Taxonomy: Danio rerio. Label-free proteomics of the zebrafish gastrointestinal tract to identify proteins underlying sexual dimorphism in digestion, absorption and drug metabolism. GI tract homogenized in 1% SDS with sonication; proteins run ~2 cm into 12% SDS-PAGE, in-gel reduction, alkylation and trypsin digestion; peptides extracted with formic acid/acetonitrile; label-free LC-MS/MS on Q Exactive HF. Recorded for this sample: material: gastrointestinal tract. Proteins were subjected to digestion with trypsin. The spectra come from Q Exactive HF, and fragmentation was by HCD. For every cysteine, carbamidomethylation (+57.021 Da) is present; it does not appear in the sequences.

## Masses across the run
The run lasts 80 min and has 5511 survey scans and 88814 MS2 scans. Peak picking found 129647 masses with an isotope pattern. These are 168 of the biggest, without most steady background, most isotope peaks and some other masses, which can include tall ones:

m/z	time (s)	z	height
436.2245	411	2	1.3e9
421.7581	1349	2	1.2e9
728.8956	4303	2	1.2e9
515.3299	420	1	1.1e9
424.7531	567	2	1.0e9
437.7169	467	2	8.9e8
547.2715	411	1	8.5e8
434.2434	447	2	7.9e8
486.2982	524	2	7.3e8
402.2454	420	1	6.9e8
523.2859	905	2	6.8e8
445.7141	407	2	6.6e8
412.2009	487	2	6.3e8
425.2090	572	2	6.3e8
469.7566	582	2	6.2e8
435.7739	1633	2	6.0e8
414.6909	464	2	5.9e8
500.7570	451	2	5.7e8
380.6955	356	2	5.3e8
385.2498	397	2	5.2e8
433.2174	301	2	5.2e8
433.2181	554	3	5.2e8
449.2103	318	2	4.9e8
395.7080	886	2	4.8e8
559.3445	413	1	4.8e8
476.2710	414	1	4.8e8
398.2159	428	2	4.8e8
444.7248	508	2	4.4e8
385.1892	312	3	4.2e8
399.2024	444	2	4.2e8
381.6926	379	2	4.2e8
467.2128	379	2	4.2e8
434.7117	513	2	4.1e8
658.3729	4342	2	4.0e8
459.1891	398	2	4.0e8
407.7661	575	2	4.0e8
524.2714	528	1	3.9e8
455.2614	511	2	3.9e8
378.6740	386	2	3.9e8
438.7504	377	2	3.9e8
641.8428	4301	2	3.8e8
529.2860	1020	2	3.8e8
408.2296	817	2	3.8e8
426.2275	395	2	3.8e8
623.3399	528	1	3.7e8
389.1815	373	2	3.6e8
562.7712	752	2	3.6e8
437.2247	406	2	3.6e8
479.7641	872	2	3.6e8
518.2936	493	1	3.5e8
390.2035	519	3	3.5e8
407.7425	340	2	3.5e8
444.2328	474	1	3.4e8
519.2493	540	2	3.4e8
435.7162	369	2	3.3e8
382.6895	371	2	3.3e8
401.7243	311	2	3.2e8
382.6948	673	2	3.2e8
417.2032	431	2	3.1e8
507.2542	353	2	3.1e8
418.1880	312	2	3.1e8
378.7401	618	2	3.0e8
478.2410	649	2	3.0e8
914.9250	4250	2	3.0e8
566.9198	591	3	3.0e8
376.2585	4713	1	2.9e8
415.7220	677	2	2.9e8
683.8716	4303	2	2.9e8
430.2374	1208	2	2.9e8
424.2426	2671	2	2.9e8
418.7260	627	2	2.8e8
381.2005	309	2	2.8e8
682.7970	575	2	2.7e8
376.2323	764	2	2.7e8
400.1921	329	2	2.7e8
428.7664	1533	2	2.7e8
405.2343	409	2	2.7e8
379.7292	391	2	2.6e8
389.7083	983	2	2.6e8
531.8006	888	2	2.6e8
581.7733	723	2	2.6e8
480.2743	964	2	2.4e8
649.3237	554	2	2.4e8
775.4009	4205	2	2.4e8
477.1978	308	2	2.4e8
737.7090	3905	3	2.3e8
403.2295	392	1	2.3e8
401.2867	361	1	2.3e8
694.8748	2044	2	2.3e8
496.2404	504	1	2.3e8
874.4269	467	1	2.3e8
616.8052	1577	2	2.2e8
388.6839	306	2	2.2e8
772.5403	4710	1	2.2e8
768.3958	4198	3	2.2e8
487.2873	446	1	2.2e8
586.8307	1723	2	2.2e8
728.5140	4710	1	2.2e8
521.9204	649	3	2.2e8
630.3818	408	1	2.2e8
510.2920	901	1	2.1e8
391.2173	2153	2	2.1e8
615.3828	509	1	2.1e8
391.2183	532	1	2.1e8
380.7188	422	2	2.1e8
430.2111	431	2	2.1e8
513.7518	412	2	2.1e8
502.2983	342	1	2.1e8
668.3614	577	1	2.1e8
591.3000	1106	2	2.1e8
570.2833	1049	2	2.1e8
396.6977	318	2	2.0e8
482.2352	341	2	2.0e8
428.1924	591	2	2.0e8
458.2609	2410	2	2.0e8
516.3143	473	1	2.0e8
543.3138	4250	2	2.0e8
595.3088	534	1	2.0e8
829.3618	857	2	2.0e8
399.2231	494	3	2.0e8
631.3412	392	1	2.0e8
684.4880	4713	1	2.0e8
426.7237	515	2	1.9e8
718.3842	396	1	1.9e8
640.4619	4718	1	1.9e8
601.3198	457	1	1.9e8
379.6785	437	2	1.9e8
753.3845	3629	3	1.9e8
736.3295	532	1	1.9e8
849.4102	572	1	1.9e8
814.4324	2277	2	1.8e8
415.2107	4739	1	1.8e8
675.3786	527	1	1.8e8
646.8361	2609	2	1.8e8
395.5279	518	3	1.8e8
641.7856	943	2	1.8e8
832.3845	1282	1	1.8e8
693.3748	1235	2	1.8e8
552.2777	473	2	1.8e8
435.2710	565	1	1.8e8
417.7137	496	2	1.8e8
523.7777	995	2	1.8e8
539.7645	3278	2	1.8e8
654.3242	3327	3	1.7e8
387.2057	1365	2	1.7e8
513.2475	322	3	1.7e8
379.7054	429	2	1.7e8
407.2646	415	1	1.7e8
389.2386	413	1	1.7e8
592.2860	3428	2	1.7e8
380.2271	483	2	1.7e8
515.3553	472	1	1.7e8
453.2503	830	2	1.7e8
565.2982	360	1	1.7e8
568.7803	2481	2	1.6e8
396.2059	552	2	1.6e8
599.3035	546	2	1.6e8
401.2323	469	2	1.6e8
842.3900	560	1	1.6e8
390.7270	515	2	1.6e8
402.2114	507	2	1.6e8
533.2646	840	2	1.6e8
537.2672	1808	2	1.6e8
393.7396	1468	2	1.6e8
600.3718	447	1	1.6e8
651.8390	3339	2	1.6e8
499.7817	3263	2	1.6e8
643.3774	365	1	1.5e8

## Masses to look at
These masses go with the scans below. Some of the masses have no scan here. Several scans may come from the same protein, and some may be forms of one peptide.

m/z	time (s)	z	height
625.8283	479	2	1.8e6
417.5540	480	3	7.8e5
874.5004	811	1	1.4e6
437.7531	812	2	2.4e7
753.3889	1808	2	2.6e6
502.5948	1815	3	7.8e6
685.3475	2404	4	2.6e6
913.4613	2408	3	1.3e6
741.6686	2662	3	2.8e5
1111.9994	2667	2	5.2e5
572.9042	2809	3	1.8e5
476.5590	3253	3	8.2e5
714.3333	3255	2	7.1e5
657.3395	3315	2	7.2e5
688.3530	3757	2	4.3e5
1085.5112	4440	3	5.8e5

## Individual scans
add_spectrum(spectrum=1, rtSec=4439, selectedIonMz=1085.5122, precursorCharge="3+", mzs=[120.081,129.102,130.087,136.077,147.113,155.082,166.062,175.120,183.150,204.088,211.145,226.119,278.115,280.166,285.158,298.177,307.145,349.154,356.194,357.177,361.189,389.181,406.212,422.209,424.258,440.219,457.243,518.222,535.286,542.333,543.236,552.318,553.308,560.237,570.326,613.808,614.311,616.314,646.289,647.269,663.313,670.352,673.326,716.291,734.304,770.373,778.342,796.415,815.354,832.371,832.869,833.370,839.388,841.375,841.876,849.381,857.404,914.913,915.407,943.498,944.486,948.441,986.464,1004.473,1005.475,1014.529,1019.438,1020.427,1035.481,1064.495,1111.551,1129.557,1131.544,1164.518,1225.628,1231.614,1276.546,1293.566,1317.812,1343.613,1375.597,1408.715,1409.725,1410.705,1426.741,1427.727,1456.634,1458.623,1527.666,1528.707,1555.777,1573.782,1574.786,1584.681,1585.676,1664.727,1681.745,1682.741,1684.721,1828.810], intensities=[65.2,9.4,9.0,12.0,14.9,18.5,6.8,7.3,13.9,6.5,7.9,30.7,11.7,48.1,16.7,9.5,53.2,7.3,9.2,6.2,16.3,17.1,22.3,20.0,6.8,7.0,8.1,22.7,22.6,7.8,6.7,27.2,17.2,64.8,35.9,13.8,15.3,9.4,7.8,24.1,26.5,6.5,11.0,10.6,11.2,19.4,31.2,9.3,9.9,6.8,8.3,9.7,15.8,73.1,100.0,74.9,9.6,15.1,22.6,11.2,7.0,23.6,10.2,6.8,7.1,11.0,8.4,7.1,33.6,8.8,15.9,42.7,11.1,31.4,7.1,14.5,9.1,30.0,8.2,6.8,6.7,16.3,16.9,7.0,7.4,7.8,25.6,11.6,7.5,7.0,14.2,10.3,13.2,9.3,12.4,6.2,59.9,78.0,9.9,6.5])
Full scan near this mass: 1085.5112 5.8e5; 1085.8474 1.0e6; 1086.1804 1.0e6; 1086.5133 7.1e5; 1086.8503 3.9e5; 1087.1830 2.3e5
Fragment annotation: [(147.113, "y1"), (307.145, "y2"), (406.212, "y3"), (663.313, "y5"), (778.342, "y6"), (849.381, "y7"), (948.441, "y8"), (1035.481, "y9"), (1164.518, "y10"), (1293.566, "y11"), (1456.634, "y12"), (1527.666, "y13"), (1584.681, "y14"), (1681.745, "y15"), (841.375, "y15 2+"), (1828.810, "y16"), (914.913, "y16 2+"), (285.158, "b3"), (356.194, "b4"), (457.243, "b5"), (570.326, "b6"), (796.415, "b8"), (943.498, "b9"), (1014.529, "b10"), (1129.557, "b11"), (1573.782, "b15"), (129.102, "y1-H2O"), (130.087, "y1-NH3"), (646.289, "y5-NH3"), (1276.546, "y11-NH3"), (1664.727, "y15-NH3"), (832.371, "y15-H2O 2+"), (832.869, "y15-NH3 2+"), (440.219, "b5-NH3"), (552.318, "b6-H2O"), (1111.551, "b11-H2O"), (1408.715, "b14-H2O"), (1555.777, "b15-H2O"), (542.333, "a6"), (155.082, "internal-PG"), (183.150, "internal-LP-CO"), (211.145, "internal-LP"), (226.119, "internal-PGA"), (280.166, "internal-PLS-H2O"), (298.177, "internal-PLS"), (357.177, "internal-QEV"), (389.181, "internal-SFPG"), (518.222, "internal-PGAYE"), (560.237, "internal-PEFAD"), (647.269, "internal-PGAYEE"), (120.081, "immonium F"), (136.077, "immonium Y"), (833.370, "y15-NH3 2+ M+1"), (841.876, "y15 2+ M+1"), (915.407, "y16 2+ M+1"), (1409.725, "b14-H2O M+1"), (1574.786, "b15 M+1"), (1585.676, "y14 M+1"), (1682.741, "y15 M+1")]
Top hit: QGVATLPEFADPLSFPGAYEESVADQEVCK, 99%
Source protein: Uncharacterized protein isoform X1 (hla-dpa1, A0AB32TP70)

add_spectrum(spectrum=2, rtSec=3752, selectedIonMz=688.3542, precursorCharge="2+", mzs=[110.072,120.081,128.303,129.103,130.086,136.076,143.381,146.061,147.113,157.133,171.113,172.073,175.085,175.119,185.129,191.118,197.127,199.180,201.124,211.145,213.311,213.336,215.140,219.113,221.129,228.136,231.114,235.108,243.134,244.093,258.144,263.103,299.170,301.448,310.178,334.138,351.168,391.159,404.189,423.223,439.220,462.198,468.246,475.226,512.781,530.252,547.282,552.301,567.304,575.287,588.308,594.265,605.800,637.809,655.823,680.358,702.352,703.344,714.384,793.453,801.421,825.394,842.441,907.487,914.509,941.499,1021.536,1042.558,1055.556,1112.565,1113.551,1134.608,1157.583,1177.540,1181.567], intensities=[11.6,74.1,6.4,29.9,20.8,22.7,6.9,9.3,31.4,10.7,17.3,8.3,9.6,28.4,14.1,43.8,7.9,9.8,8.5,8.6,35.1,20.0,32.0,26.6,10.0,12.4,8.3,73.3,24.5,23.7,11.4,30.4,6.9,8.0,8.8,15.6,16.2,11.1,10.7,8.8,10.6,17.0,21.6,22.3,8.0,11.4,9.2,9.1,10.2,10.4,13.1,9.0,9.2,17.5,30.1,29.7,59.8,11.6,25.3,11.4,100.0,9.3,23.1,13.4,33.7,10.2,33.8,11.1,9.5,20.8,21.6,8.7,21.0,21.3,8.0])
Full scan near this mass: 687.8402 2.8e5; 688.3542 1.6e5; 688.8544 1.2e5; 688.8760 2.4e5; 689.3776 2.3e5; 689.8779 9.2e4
Fragment annotation: [(175.119, "y1"), (404.189, "y3"), (475.226, "y4"), (588.308, "y5"), (702.352, "y6"), (801.421, "y7"), (914.509, "y8"), (1042.558, "y9"), (1157.583, "y10"), (219.113, "b2"), (334.138, "b3"), (462.198, "b4"), (575.287, "b5"), (512.781, "y9-H2O 2+"), (191.118, "a2"), (299.170, "internal-NLA"), (391.159, "internal-FDQ"), (120.081, "immonium F")]
Top hit: AFDQIVNLANDR, 99%
Source protein: Interferon-induced protein 44 (ifi44d, F1R223)
Another precursor seems to contribute: ELINNLGAIYEK (2+), giving y1 147.113, b2 243.134, y3 439.220, y4 552.301, y6 680.358, y8 907.487, y9 1021.536, y10 1134.608

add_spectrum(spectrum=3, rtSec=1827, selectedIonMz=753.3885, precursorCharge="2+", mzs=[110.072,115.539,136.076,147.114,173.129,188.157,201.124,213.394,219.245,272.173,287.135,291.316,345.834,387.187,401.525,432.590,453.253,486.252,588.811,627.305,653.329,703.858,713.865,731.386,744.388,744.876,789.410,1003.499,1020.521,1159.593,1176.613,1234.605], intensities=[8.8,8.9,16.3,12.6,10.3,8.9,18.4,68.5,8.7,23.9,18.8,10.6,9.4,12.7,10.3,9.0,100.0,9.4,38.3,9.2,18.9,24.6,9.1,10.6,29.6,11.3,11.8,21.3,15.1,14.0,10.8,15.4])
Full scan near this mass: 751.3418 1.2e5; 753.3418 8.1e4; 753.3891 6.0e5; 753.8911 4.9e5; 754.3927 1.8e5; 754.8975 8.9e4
Fragment annotation: [(272.173, "y2"), (453.253, "y7 2+"), (1020.521, "y8"), (1176.613, "y10"), (588.811, "y10 2+"), (653.329, "y11 2+"), (703.858, "y12 2+"), (201.124, "b2"), (387.187, "b4"), (486.252, "b5"), (1234.605, "b11"), (789.410, "y6-NH3"), (1003.499, "y8-NH3"), (1159.593, "y10-NH3"), (173.129, "a2"), (744.388, "prec-H2O 2+"), (744.876, "prec-NH3 2+"), (136.076, "immonium Y")]
Top hit: VTEGVDVSQYRPR, 99%
Source protein: Uncharacterized protein isoform X1 (hla-dpa1, A0AB32TP70)

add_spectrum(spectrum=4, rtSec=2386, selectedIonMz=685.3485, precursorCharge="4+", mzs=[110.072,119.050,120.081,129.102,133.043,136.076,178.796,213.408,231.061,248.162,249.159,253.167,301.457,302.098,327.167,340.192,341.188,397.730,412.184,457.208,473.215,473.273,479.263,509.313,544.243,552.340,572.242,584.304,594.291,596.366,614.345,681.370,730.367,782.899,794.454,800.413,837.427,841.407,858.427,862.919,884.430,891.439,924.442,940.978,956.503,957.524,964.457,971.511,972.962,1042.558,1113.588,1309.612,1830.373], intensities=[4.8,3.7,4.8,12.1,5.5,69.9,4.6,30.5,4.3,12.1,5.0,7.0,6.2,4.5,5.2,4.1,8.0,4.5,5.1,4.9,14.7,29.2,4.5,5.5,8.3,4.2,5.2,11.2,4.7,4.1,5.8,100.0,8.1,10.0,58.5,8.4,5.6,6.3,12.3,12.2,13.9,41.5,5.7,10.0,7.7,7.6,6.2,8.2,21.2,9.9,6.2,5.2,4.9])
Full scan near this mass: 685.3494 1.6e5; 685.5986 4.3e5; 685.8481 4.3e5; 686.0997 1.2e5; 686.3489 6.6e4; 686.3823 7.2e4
Fragment annotation: [(248.162, "y2"), (473.273, "y4"), (730.367, "y6"), (858.427, "y7"), (971.511, "y8"), (1042.558, "y9"), (1113.588, "y10"), (782.899, "y14 2+"), (862.919, "y15 2+"), (891.439, "y16 2+"), (972.962, "y17 2+"), (509.313, "b5"), (681.370, "b7"), (341.188, "b7 2+"), (794.454, "b8"), (397.730, "b8 2+"), (957.524, "b9"), (479.263, "b9 2+"), (884.430, "b17 2+"), (940.978, "b18 2+"), (129.102, "y1-H2O"), (584.304, "y5-NH3"), (841.407, "y7-NH3"), (964.457, "y17-NH3 2+"), (253.167, "b2-NH3"), (327.167, "internal-PQT"), (412.184, "internal-PAAGD"), (110.072, "immonium H"), (133.043, "immonium C(cam)"), (136.076, "immonium Y")]
Top hit: IRPAAGDIYGCTVNHAALQEQPQTK, 99%
Source protein: Uncharacterized protein isoform X1 (hla-dpa1, A0AB32TP70)

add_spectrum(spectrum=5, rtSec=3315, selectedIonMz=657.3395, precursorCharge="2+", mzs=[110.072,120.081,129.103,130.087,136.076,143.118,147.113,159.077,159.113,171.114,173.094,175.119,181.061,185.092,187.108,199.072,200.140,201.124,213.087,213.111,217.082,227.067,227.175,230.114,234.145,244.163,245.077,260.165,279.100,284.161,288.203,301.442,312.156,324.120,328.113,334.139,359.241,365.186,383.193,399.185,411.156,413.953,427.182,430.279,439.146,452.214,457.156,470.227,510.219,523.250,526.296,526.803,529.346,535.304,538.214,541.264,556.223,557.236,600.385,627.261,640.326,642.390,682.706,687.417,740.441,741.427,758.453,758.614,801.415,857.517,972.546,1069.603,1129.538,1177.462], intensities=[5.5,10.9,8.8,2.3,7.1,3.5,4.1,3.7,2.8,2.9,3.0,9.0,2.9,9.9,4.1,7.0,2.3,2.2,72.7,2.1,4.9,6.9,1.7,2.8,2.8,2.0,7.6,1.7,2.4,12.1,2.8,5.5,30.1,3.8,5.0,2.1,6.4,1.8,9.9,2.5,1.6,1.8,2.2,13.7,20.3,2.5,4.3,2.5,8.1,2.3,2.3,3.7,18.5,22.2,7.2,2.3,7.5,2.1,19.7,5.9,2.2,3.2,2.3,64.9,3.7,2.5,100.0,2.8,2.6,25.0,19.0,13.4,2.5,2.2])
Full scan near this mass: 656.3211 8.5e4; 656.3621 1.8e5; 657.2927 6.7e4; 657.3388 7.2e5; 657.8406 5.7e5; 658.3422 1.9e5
Fragment annotation: [(175.119, "y1"), (288.203, "y2"), (359.241, "y3"), (430.279, "y4"), (529.346, "y5"), (600.385, "y6"), (687.417, "y7"), (758.453, "y8"), (857.517, "y9"), (972.546, "y10"), (1069.603, "y11"), (535.304, "y11 2+"), (245.077, "b2"), (457.156, "b4"), (556.223, "b5"), (627.261, "b6"), (740.441, "y8-H2O"), (741.427, "y8-NH3"), (526.296, "y11-H2O 2+"), (227.067, "b2-H2O"), (324.120, "b3-H2O"), (439.146, "b4-H2O"), (538.214, "b5-H2O"), (217.082, "a2"), (143.118, "internal-VA-CO"), (159.077, "internal-AS"), (171.114, "internal-VA"), (185.092, "internal-DP-CO"), (213.087, "internal-DP"), (230.114, "internal-ASA"), (312.156, "internal-PDV"), (328.113, "internal-DPD"), (383.193, "internal-PDVA"), (427.182, "internal-DPDV"), (470.227, "internal-PDVAS"), (541.264, "internal-PDVASA")]
Top hit: EDPDVASAVAAIR, 99%
Source protein: Translation initiation factor eIF2B subunit alpha (eif2b1, A0A0R4ILD9)

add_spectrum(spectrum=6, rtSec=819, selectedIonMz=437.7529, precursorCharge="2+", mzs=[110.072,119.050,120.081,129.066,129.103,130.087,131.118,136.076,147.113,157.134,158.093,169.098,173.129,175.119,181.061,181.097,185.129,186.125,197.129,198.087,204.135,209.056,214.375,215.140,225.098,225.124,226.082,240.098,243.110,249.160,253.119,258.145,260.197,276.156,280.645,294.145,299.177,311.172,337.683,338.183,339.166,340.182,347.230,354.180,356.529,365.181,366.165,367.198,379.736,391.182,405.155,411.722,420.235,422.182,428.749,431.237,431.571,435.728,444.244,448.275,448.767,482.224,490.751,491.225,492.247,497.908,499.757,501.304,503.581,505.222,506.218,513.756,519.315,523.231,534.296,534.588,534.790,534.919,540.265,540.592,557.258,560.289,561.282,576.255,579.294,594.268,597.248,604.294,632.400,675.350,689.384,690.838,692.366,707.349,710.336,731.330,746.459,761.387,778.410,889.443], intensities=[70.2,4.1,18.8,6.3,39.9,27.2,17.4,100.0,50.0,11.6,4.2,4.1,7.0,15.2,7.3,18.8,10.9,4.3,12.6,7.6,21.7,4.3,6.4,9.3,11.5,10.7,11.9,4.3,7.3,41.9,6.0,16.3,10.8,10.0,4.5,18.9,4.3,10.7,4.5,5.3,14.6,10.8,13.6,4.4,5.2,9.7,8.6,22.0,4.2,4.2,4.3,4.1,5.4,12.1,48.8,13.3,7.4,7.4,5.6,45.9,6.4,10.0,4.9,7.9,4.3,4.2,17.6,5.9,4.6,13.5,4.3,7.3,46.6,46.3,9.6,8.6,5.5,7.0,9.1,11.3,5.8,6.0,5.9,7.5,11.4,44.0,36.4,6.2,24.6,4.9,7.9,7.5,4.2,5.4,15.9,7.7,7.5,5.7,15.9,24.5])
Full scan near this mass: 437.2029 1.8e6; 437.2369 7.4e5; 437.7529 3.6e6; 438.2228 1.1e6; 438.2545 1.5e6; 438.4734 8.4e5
Fragment annotation: [(147.113, "y1"), (260.197, "y2"), (347.230, "y3"), (448.275, "y4"), (519.315, "y5"), (632.400, "y6"), (243.110, "b2"), (129.103, "y1-H2O"), (130.087, "y1-NH3"), (501.304, "y5-H2O"), (225.098, "b2-H2O"), (226.082, "b2-NH3"), (338.183, "b3-H2O"), (339.166, "b3-NH3"), (428.749, "prec-H2O 2+")]
Top hit: QNLATSIK, 99%
Source protein: Uncharacterized protein isoform X1 (hla-dpa1, A0AB32TP70)

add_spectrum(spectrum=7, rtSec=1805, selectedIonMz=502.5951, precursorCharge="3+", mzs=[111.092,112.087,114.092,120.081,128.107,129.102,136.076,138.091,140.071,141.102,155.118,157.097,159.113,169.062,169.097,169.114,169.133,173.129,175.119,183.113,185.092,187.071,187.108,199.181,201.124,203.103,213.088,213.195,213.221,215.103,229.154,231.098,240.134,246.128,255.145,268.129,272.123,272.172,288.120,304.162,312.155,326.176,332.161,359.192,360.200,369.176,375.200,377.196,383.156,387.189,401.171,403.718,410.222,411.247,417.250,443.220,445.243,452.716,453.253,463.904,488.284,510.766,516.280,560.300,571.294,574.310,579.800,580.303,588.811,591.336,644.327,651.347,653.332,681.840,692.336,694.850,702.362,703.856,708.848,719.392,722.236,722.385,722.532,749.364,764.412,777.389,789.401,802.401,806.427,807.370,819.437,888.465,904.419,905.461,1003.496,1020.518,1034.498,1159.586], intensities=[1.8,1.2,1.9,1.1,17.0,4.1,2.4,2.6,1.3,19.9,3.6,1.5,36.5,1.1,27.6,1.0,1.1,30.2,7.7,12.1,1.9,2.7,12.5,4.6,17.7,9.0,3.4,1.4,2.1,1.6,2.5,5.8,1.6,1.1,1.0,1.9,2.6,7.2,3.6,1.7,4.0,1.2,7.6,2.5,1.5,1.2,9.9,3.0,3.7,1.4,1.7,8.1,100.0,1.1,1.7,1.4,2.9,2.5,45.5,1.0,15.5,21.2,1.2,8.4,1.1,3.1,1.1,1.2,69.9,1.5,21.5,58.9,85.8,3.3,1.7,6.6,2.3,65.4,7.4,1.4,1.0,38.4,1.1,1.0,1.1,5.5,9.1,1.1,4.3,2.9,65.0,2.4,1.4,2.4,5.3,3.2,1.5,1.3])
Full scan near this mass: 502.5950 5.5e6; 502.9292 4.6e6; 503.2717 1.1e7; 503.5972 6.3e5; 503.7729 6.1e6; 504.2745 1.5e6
The same neutral mass as scan 3, in a different charge state and at about the same time. Recurring here: that scan's b2, b4, y2, y7 2+, y8, y10 2+, y11 2+ and y12 2+.
Fragment annotation: [(175.119, "y1"), (272.172, "y2"), (591.336, "y4"), (719.392, "y5"), (360.200, "y5 2+"), (806.427, "y6"), (403.718, "y6 2+"), (453.253, "y7 2+"), (1020.518, "y8"), (510.766, "y8 2+"), (560.300, "y9 2+"), (588.811, "y10 2+"), (653.332, "y11 2+"), (703.856, "y12 2+"), (201.124, "b2"), (387.189, "b4"), (255.145, "y2-NH3"), (411.247, "y3-NH3"), (574.310, "y4-NH3"), (789.401, "y6-NH3"), (888.465, "y7-NH3"), (1003.496, "y8-NH3"), (1159.586, "y10-NH3"), (579.800, "y10-H2O 2+"), (580.303, "y10-NH3 2+"), (644.327, "y11-H2O 2+"), (694.850, "y12-H2O 2+"), (183.113, "b2-H2O"), (312.155, "b3-H2O"), (369.176, "b4-H2O"), (173.129, "a2"), (359.192, "a4"), (129.102, "internal-GV-CO"), (157.097, "internal-GV"), (169.062, "internal-EG-H2O"), (187.071, "internal-EG"), (203.103, "internal-TE-CO"), (213.088, "internal-TE-H2O"), (215.103, "internal-VD"), (231.098, "internal-TE"), (272.123, "internal-GVD"), (288.120, "internal-TEG"), (401.171, "internal-EGVD"), (112.087, "immonium R-NH3"), (136.076, "immonium Y")]
Top hit: VTEGVDVSQYRPR, 99%
Source protein: Uncharacterized protein isoform X1 (hla-dpa1, A0AB32TP70)
Another precursor seems to contribute: SVPAYLAER (2+), giving b2 187.108, y2 304.162, y3 375.200, y4 488.284, y5 651.347, y6 722.385, y7 819.437

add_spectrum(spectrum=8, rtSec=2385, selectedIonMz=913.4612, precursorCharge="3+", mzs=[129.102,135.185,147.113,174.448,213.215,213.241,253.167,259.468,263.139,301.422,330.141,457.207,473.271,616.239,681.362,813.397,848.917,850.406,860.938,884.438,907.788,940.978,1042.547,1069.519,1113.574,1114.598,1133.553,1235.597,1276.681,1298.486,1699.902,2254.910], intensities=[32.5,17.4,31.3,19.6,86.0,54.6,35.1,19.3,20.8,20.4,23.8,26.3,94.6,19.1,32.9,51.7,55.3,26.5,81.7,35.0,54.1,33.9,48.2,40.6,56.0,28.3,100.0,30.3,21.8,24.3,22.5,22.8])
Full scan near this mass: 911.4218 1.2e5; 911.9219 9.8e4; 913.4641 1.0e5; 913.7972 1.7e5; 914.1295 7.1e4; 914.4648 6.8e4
The same neutral mass as scan 4, in a different charge state and at about the same time. Shared peaks include that scan's b7, b17 2+, b18 2+, y4, y9 and y10.
Fragment annotation: [(147.113, "y1"), (473.271, "y4"), (1042.547, "y9"), (1113.574, "y10"), (681.362, "b7"), (813.397, "b15 2+"), (848.917, "b16 2+"), (884.438, "b17 2+"), (940.978, "b18 2+"), (1069.519, "b20 2+"), (1133.553, "b21 2+"), (129.102, "y1-H2O"), (253.167, "b2-NH3"), (907.788, "prec-NH3 3+")]
Top hit: IRPAAGDIYGCTVNHAALQEQPQTK, 90%
Source protein: Uncharacterized protein isoform X1 (hla-dpa1, A0AB32TP70)

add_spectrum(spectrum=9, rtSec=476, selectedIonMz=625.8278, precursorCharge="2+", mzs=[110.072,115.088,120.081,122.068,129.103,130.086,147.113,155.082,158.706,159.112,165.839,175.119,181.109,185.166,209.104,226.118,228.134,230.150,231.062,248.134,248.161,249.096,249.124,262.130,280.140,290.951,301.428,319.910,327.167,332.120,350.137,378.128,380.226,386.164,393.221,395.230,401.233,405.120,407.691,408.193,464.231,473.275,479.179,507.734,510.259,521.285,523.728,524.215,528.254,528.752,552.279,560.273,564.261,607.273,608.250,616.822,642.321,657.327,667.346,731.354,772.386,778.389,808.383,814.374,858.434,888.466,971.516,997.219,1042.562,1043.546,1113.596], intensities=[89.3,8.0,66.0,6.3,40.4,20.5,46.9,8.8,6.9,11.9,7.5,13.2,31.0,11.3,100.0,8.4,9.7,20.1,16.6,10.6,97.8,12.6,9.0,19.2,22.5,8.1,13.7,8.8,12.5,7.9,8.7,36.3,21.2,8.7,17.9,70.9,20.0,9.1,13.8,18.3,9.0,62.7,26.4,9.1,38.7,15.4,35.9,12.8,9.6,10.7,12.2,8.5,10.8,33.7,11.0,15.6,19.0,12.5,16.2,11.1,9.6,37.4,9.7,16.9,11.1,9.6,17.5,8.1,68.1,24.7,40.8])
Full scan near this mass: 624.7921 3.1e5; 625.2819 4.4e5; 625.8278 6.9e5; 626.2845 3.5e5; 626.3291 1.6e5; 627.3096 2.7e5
Against scan 8, this peptide measures about 1487.72 Da lighter. The peaks in common include scan 8's y1, y4, y9 and y10.
Fragment annotation: [(147.113, "y1"), (248.161, "y2"), (473.275, "y4"), (858.434, "y7"), (971.516, "y8"), (1042.562, "y9"), (1113.596, "y10"), (209.104, "b2"), (280.140, "b3"), (393.221, "b4"), (521.285, "b5"), (778.389, "b7"), (129.103, "y1-H2O"), (130.086, "y1-NH3"), (230.150, "y2-H2O"), (262.130, "b3-H2O"), (181.109, "a2"), (616.822, "prec-H2O 2+"), (226.118, "internal-QP"), (327.167, "internal-PQT"), (110.072, "immonium H")]
Top hit: HAALQEQPQTK, 99%
Source protein: Uncharacterized protein isoform X1 (hla-dpa1, A0AB32TP70)

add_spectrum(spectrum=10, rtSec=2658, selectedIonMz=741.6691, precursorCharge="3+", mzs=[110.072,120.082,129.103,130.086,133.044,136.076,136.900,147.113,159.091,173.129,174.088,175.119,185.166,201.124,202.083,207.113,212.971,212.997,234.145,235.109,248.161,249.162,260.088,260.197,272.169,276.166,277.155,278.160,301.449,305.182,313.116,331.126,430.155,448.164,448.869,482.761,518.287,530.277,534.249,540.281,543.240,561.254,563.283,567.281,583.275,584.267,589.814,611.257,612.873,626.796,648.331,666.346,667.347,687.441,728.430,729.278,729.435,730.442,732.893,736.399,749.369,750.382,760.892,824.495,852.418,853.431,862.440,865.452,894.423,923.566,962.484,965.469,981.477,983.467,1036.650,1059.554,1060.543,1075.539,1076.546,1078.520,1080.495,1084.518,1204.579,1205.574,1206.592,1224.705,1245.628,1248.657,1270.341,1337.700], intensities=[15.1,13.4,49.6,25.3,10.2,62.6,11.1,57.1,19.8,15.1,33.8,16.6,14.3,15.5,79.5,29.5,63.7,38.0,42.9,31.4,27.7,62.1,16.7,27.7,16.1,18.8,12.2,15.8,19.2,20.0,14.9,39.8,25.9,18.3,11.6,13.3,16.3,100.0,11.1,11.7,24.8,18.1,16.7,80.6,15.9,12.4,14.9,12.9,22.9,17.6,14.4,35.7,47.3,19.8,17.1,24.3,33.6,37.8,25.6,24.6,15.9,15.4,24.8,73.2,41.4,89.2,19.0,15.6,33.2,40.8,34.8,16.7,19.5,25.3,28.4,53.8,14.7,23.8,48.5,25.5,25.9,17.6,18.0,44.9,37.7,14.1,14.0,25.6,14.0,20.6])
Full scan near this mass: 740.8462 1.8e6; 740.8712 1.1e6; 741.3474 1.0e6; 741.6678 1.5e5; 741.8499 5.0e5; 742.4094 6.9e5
Fragment annotation: [(175.119, "y1"), (272.169, "y2"), (736.399, "y6"), (865.452, "y7"), (962.484, "y8"), (1059.554, "y9"), (530.277, "y9 2+"), (894.423, "y15 2+"), (235.109, "b2"), (207.113, "a2"), (136.076, "immonium Y")]
Top hit: AYNSPPEEM(ox)EPPETSIYPR, 90%
Source protein: Uncharacterized protein isoform X1 (hla-dpa1, A0AB32TP70)

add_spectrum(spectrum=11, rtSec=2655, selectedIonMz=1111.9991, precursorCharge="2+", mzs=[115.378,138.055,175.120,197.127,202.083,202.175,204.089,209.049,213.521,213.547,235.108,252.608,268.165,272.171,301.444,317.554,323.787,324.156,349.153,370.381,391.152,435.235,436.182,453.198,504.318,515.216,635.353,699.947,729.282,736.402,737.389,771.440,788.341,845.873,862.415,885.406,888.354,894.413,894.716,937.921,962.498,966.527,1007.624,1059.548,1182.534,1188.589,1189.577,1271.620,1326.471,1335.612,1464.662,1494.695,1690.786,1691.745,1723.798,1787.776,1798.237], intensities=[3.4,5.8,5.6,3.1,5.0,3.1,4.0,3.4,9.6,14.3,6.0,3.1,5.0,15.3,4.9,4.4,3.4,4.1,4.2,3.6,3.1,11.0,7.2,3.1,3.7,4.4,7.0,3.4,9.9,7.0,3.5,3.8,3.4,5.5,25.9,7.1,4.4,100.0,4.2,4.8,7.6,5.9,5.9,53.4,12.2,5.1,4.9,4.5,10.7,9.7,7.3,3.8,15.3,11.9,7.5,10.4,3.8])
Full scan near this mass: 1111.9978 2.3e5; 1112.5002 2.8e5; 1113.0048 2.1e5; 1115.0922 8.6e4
The same neutral mass as scan 10, at another charge and at about the same time. Shared peaks include that scan's b2, y1, y2, y6, y8, y9 and y15 2+.
Fragment annotation: [(175.120, "y1"), (272.171, "y2"), (435.235, "y3"), (635.353, "y5"), (736.402, "y6"), (962.498, "y8"), (1059.548, "y9"), (1188.589, "y10"), (1335.612, "y11"), (1464.662, "y12"), (1690.786, "y14"), (845.873, "y14 2+"), (894.413, "y15 2+"), (937.921, "y16 2+"), (235.108, "b2"), (349.153, "b3"), (436.182, "b4"), (1271.620, "y11-CH4SO"), (788.341, "y13-H2O 2+"), (862.415, "y15-CH4SO 2+"), (885.406, "y15-H2O 2+"), (515.216, "b5-H2O"), (202.083, "internal-NS"), (324.156, "internal-PPE"), (453.198, "internal-PPEE")]
Top hit: AYNSPPEEM(ox)EPPETSIYPR, 99%
Source protein: Uncharacterized protein isoform X1 (hla-dpa1, A0AB32TP70)

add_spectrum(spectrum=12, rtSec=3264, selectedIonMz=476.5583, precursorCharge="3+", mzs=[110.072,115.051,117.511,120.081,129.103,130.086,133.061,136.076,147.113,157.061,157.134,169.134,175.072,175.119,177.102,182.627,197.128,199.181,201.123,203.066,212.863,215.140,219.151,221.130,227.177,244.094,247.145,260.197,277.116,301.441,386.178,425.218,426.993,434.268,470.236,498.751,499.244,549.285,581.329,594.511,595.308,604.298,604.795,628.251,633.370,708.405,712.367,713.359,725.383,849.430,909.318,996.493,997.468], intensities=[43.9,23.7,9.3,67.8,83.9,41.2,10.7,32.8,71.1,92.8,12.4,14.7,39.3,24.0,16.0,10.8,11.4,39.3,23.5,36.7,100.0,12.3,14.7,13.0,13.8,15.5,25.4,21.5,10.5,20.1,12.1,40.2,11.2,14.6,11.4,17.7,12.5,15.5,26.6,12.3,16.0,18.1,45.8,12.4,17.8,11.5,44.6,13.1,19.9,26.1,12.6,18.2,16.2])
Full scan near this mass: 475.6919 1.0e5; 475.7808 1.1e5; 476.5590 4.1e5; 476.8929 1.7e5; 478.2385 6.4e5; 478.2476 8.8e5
Fragment annotation: [(147.113, "y1"), (260.197, "y2"), (581.329, "y5"), (712.367, "y6"), (849.430, "y7"), (425.218, "y7 2+"), (996.493, "y8"), (498.751, "y8 2+"), (203.066, "b2"), (129.103, "y1-H2O"), (130.086, "y1-NH3"), (604.298, "y10-H2O 2+"), (604.795, "y10-NH3 2+"), (175.072, "a2"), (201.123, "internal-SL"), (244.094, "internal-DQ"), (110.072, "immonium H"), (120.081, "immonium F")]
Top hit: SDQTFHMFSSLK, 99%
Source protein: Uncharacterized protein isoform X1 (hla-dpa1, A0AB32TP70)

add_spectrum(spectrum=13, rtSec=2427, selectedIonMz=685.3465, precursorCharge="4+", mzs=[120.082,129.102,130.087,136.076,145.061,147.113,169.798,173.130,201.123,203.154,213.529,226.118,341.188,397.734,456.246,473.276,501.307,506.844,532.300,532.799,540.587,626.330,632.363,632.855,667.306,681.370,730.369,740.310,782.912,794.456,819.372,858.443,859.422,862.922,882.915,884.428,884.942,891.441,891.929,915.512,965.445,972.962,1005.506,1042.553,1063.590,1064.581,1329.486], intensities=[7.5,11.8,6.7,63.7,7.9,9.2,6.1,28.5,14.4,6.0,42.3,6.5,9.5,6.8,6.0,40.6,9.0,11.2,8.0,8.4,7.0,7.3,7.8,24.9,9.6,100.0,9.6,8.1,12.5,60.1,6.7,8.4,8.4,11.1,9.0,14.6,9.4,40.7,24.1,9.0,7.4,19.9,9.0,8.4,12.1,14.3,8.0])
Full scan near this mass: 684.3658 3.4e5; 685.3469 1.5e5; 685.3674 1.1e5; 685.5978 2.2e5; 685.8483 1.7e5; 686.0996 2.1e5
Same neutral mass as scan 8, in a different charge state. The peaks in common include that scan's b7, b17 2+, y1, y4 and y9.
Fragment annotation: [(147.113, "y1"), (473.276, "y4"), (730.369, "y6"), (858.443, "y7"), (1042.553, "y9"), (782.912, "y14 2+"), (862.922, "y15 2+"), (891.441, "y16 2+"), (972.962, "y17 2+"), (681.370, "b7"), (341.188, "b7 2+"), (794.456, "b8"), (397.734, "b8 2+"), (884.428, "b17 2+"), (129.102, "y1-H2O"), (130.087, "y1-NH3"), (456.246, "y4-NH3"), (882.915, "y16-NH3 2+"), (173.130, "internal-TV-CO"), (201.123, "internal-TV"), (226.118, "internal-QP"), (136.076, "immonium Y")]
Top hit: IRPAAGDIYGCTVNHAALQEQPQTK, 90%
Source protein: Uncharacterized protein isoform X1 (hla-dpa1, A0AB32TP70)

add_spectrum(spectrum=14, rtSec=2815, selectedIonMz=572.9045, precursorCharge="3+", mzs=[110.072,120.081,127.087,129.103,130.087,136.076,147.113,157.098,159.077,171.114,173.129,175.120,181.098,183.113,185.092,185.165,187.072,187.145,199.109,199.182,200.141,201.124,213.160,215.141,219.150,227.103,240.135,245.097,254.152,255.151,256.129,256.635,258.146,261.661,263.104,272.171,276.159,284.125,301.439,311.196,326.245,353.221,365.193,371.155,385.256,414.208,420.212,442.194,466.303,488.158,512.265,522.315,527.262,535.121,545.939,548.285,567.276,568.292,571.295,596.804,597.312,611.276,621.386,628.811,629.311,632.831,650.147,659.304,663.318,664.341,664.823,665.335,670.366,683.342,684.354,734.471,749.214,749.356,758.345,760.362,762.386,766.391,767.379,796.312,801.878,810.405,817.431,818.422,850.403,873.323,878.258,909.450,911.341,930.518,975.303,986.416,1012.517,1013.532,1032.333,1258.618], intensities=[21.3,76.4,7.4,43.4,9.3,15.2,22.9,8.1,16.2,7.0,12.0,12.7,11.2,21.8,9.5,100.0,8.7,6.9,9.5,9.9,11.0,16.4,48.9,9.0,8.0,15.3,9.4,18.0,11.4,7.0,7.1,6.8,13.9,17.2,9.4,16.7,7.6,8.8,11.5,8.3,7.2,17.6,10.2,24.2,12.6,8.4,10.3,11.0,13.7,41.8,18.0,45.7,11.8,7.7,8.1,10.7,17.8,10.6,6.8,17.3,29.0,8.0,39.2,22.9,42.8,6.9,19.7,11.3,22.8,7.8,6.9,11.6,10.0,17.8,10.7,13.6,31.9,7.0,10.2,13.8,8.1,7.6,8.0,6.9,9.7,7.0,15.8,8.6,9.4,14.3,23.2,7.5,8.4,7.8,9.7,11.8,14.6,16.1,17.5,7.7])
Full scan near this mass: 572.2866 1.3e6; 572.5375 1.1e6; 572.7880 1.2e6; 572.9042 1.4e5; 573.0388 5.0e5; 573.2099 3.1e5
Fragment annotation: [(147.113, "y1"), (276.159, "y2"), (796.312, "y7"), (911.341, "y8"), (365.193, "b3"), (512.265, "b4"), (256.635, "b4 2+"), (659.304, "b5"), (129.103, "y1-H2O"), (130.087, "y1-NH3"), (258.146, "y2-H2O"), (110.072, "immonium H"), (120.081, "immonium F")]
Top hit: HNLFM(ox)FN(deam)GCSDTEK, 40%
Source protein: Uncharacterized protein isoform X1 (hla-dpa1, A0AB32TP70), if the peptide is right

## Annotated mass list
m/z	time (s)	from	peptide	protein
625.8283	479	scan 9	HAALQEQPQTK	hla-dpa1
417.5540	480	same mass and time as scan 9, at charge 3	HAALQEQPQTK	hla-dpa1
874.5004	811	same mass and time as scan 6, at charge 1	QNLATSIK	hla-dpa1
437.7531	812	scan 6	QNLATSIK	hla-dpa1
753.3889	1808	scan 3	VTEGVDVSQYRPR	hla-dpa1
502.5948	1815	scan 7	VTEGVDVSQYRPR	hla-dpa1
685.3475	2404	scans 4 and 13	IRPAAGDIYGCTVNHAALQEQPQTK	hla-dpa1
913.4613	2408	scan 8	IRPAAGDIYGCTVNHAALQEQPQTK	hla-dpa1
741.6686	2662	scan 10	AYNSPPEEM(ox)EPPETSIYPR	hla-dpa1
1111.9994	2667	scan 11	AYNSPPEEM(ox)EPPETSIYPR	hla-dpa1
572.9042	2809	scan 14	HNLFM(ox)FN(deam)GCSDTEK (only a guess)	hla-dpa1, if the peptide is right
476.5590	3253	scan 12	SDQTFHMFSSLK	hla-dpa1
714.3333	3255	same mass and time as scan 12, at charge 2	SDQTFHMFSSLK	hla-dpa1
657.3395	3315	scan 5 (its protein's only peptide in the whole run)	EDPDVASAVAAIR	eif2b1 (rests on one peptide)
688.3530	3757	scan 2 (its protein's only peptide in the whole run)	AFDQIVNLANDR	ifi44d (rests on one peptide)
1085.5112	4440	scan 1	QGVATLPEFADPLSFPGAYEESVADQEVCK	hla-dpa1

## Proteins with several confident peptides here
- Scans 1, 3, 4, 6, 7, 8, 9, 10, 11, 12 and 13: 7 peptides of Uncharacterized protein isoform X1 (hla-dpa1, A0AB32TP70). These scans cover residues 56-112 and 146-195 of its 256 residues. Scan 14 may belong here too.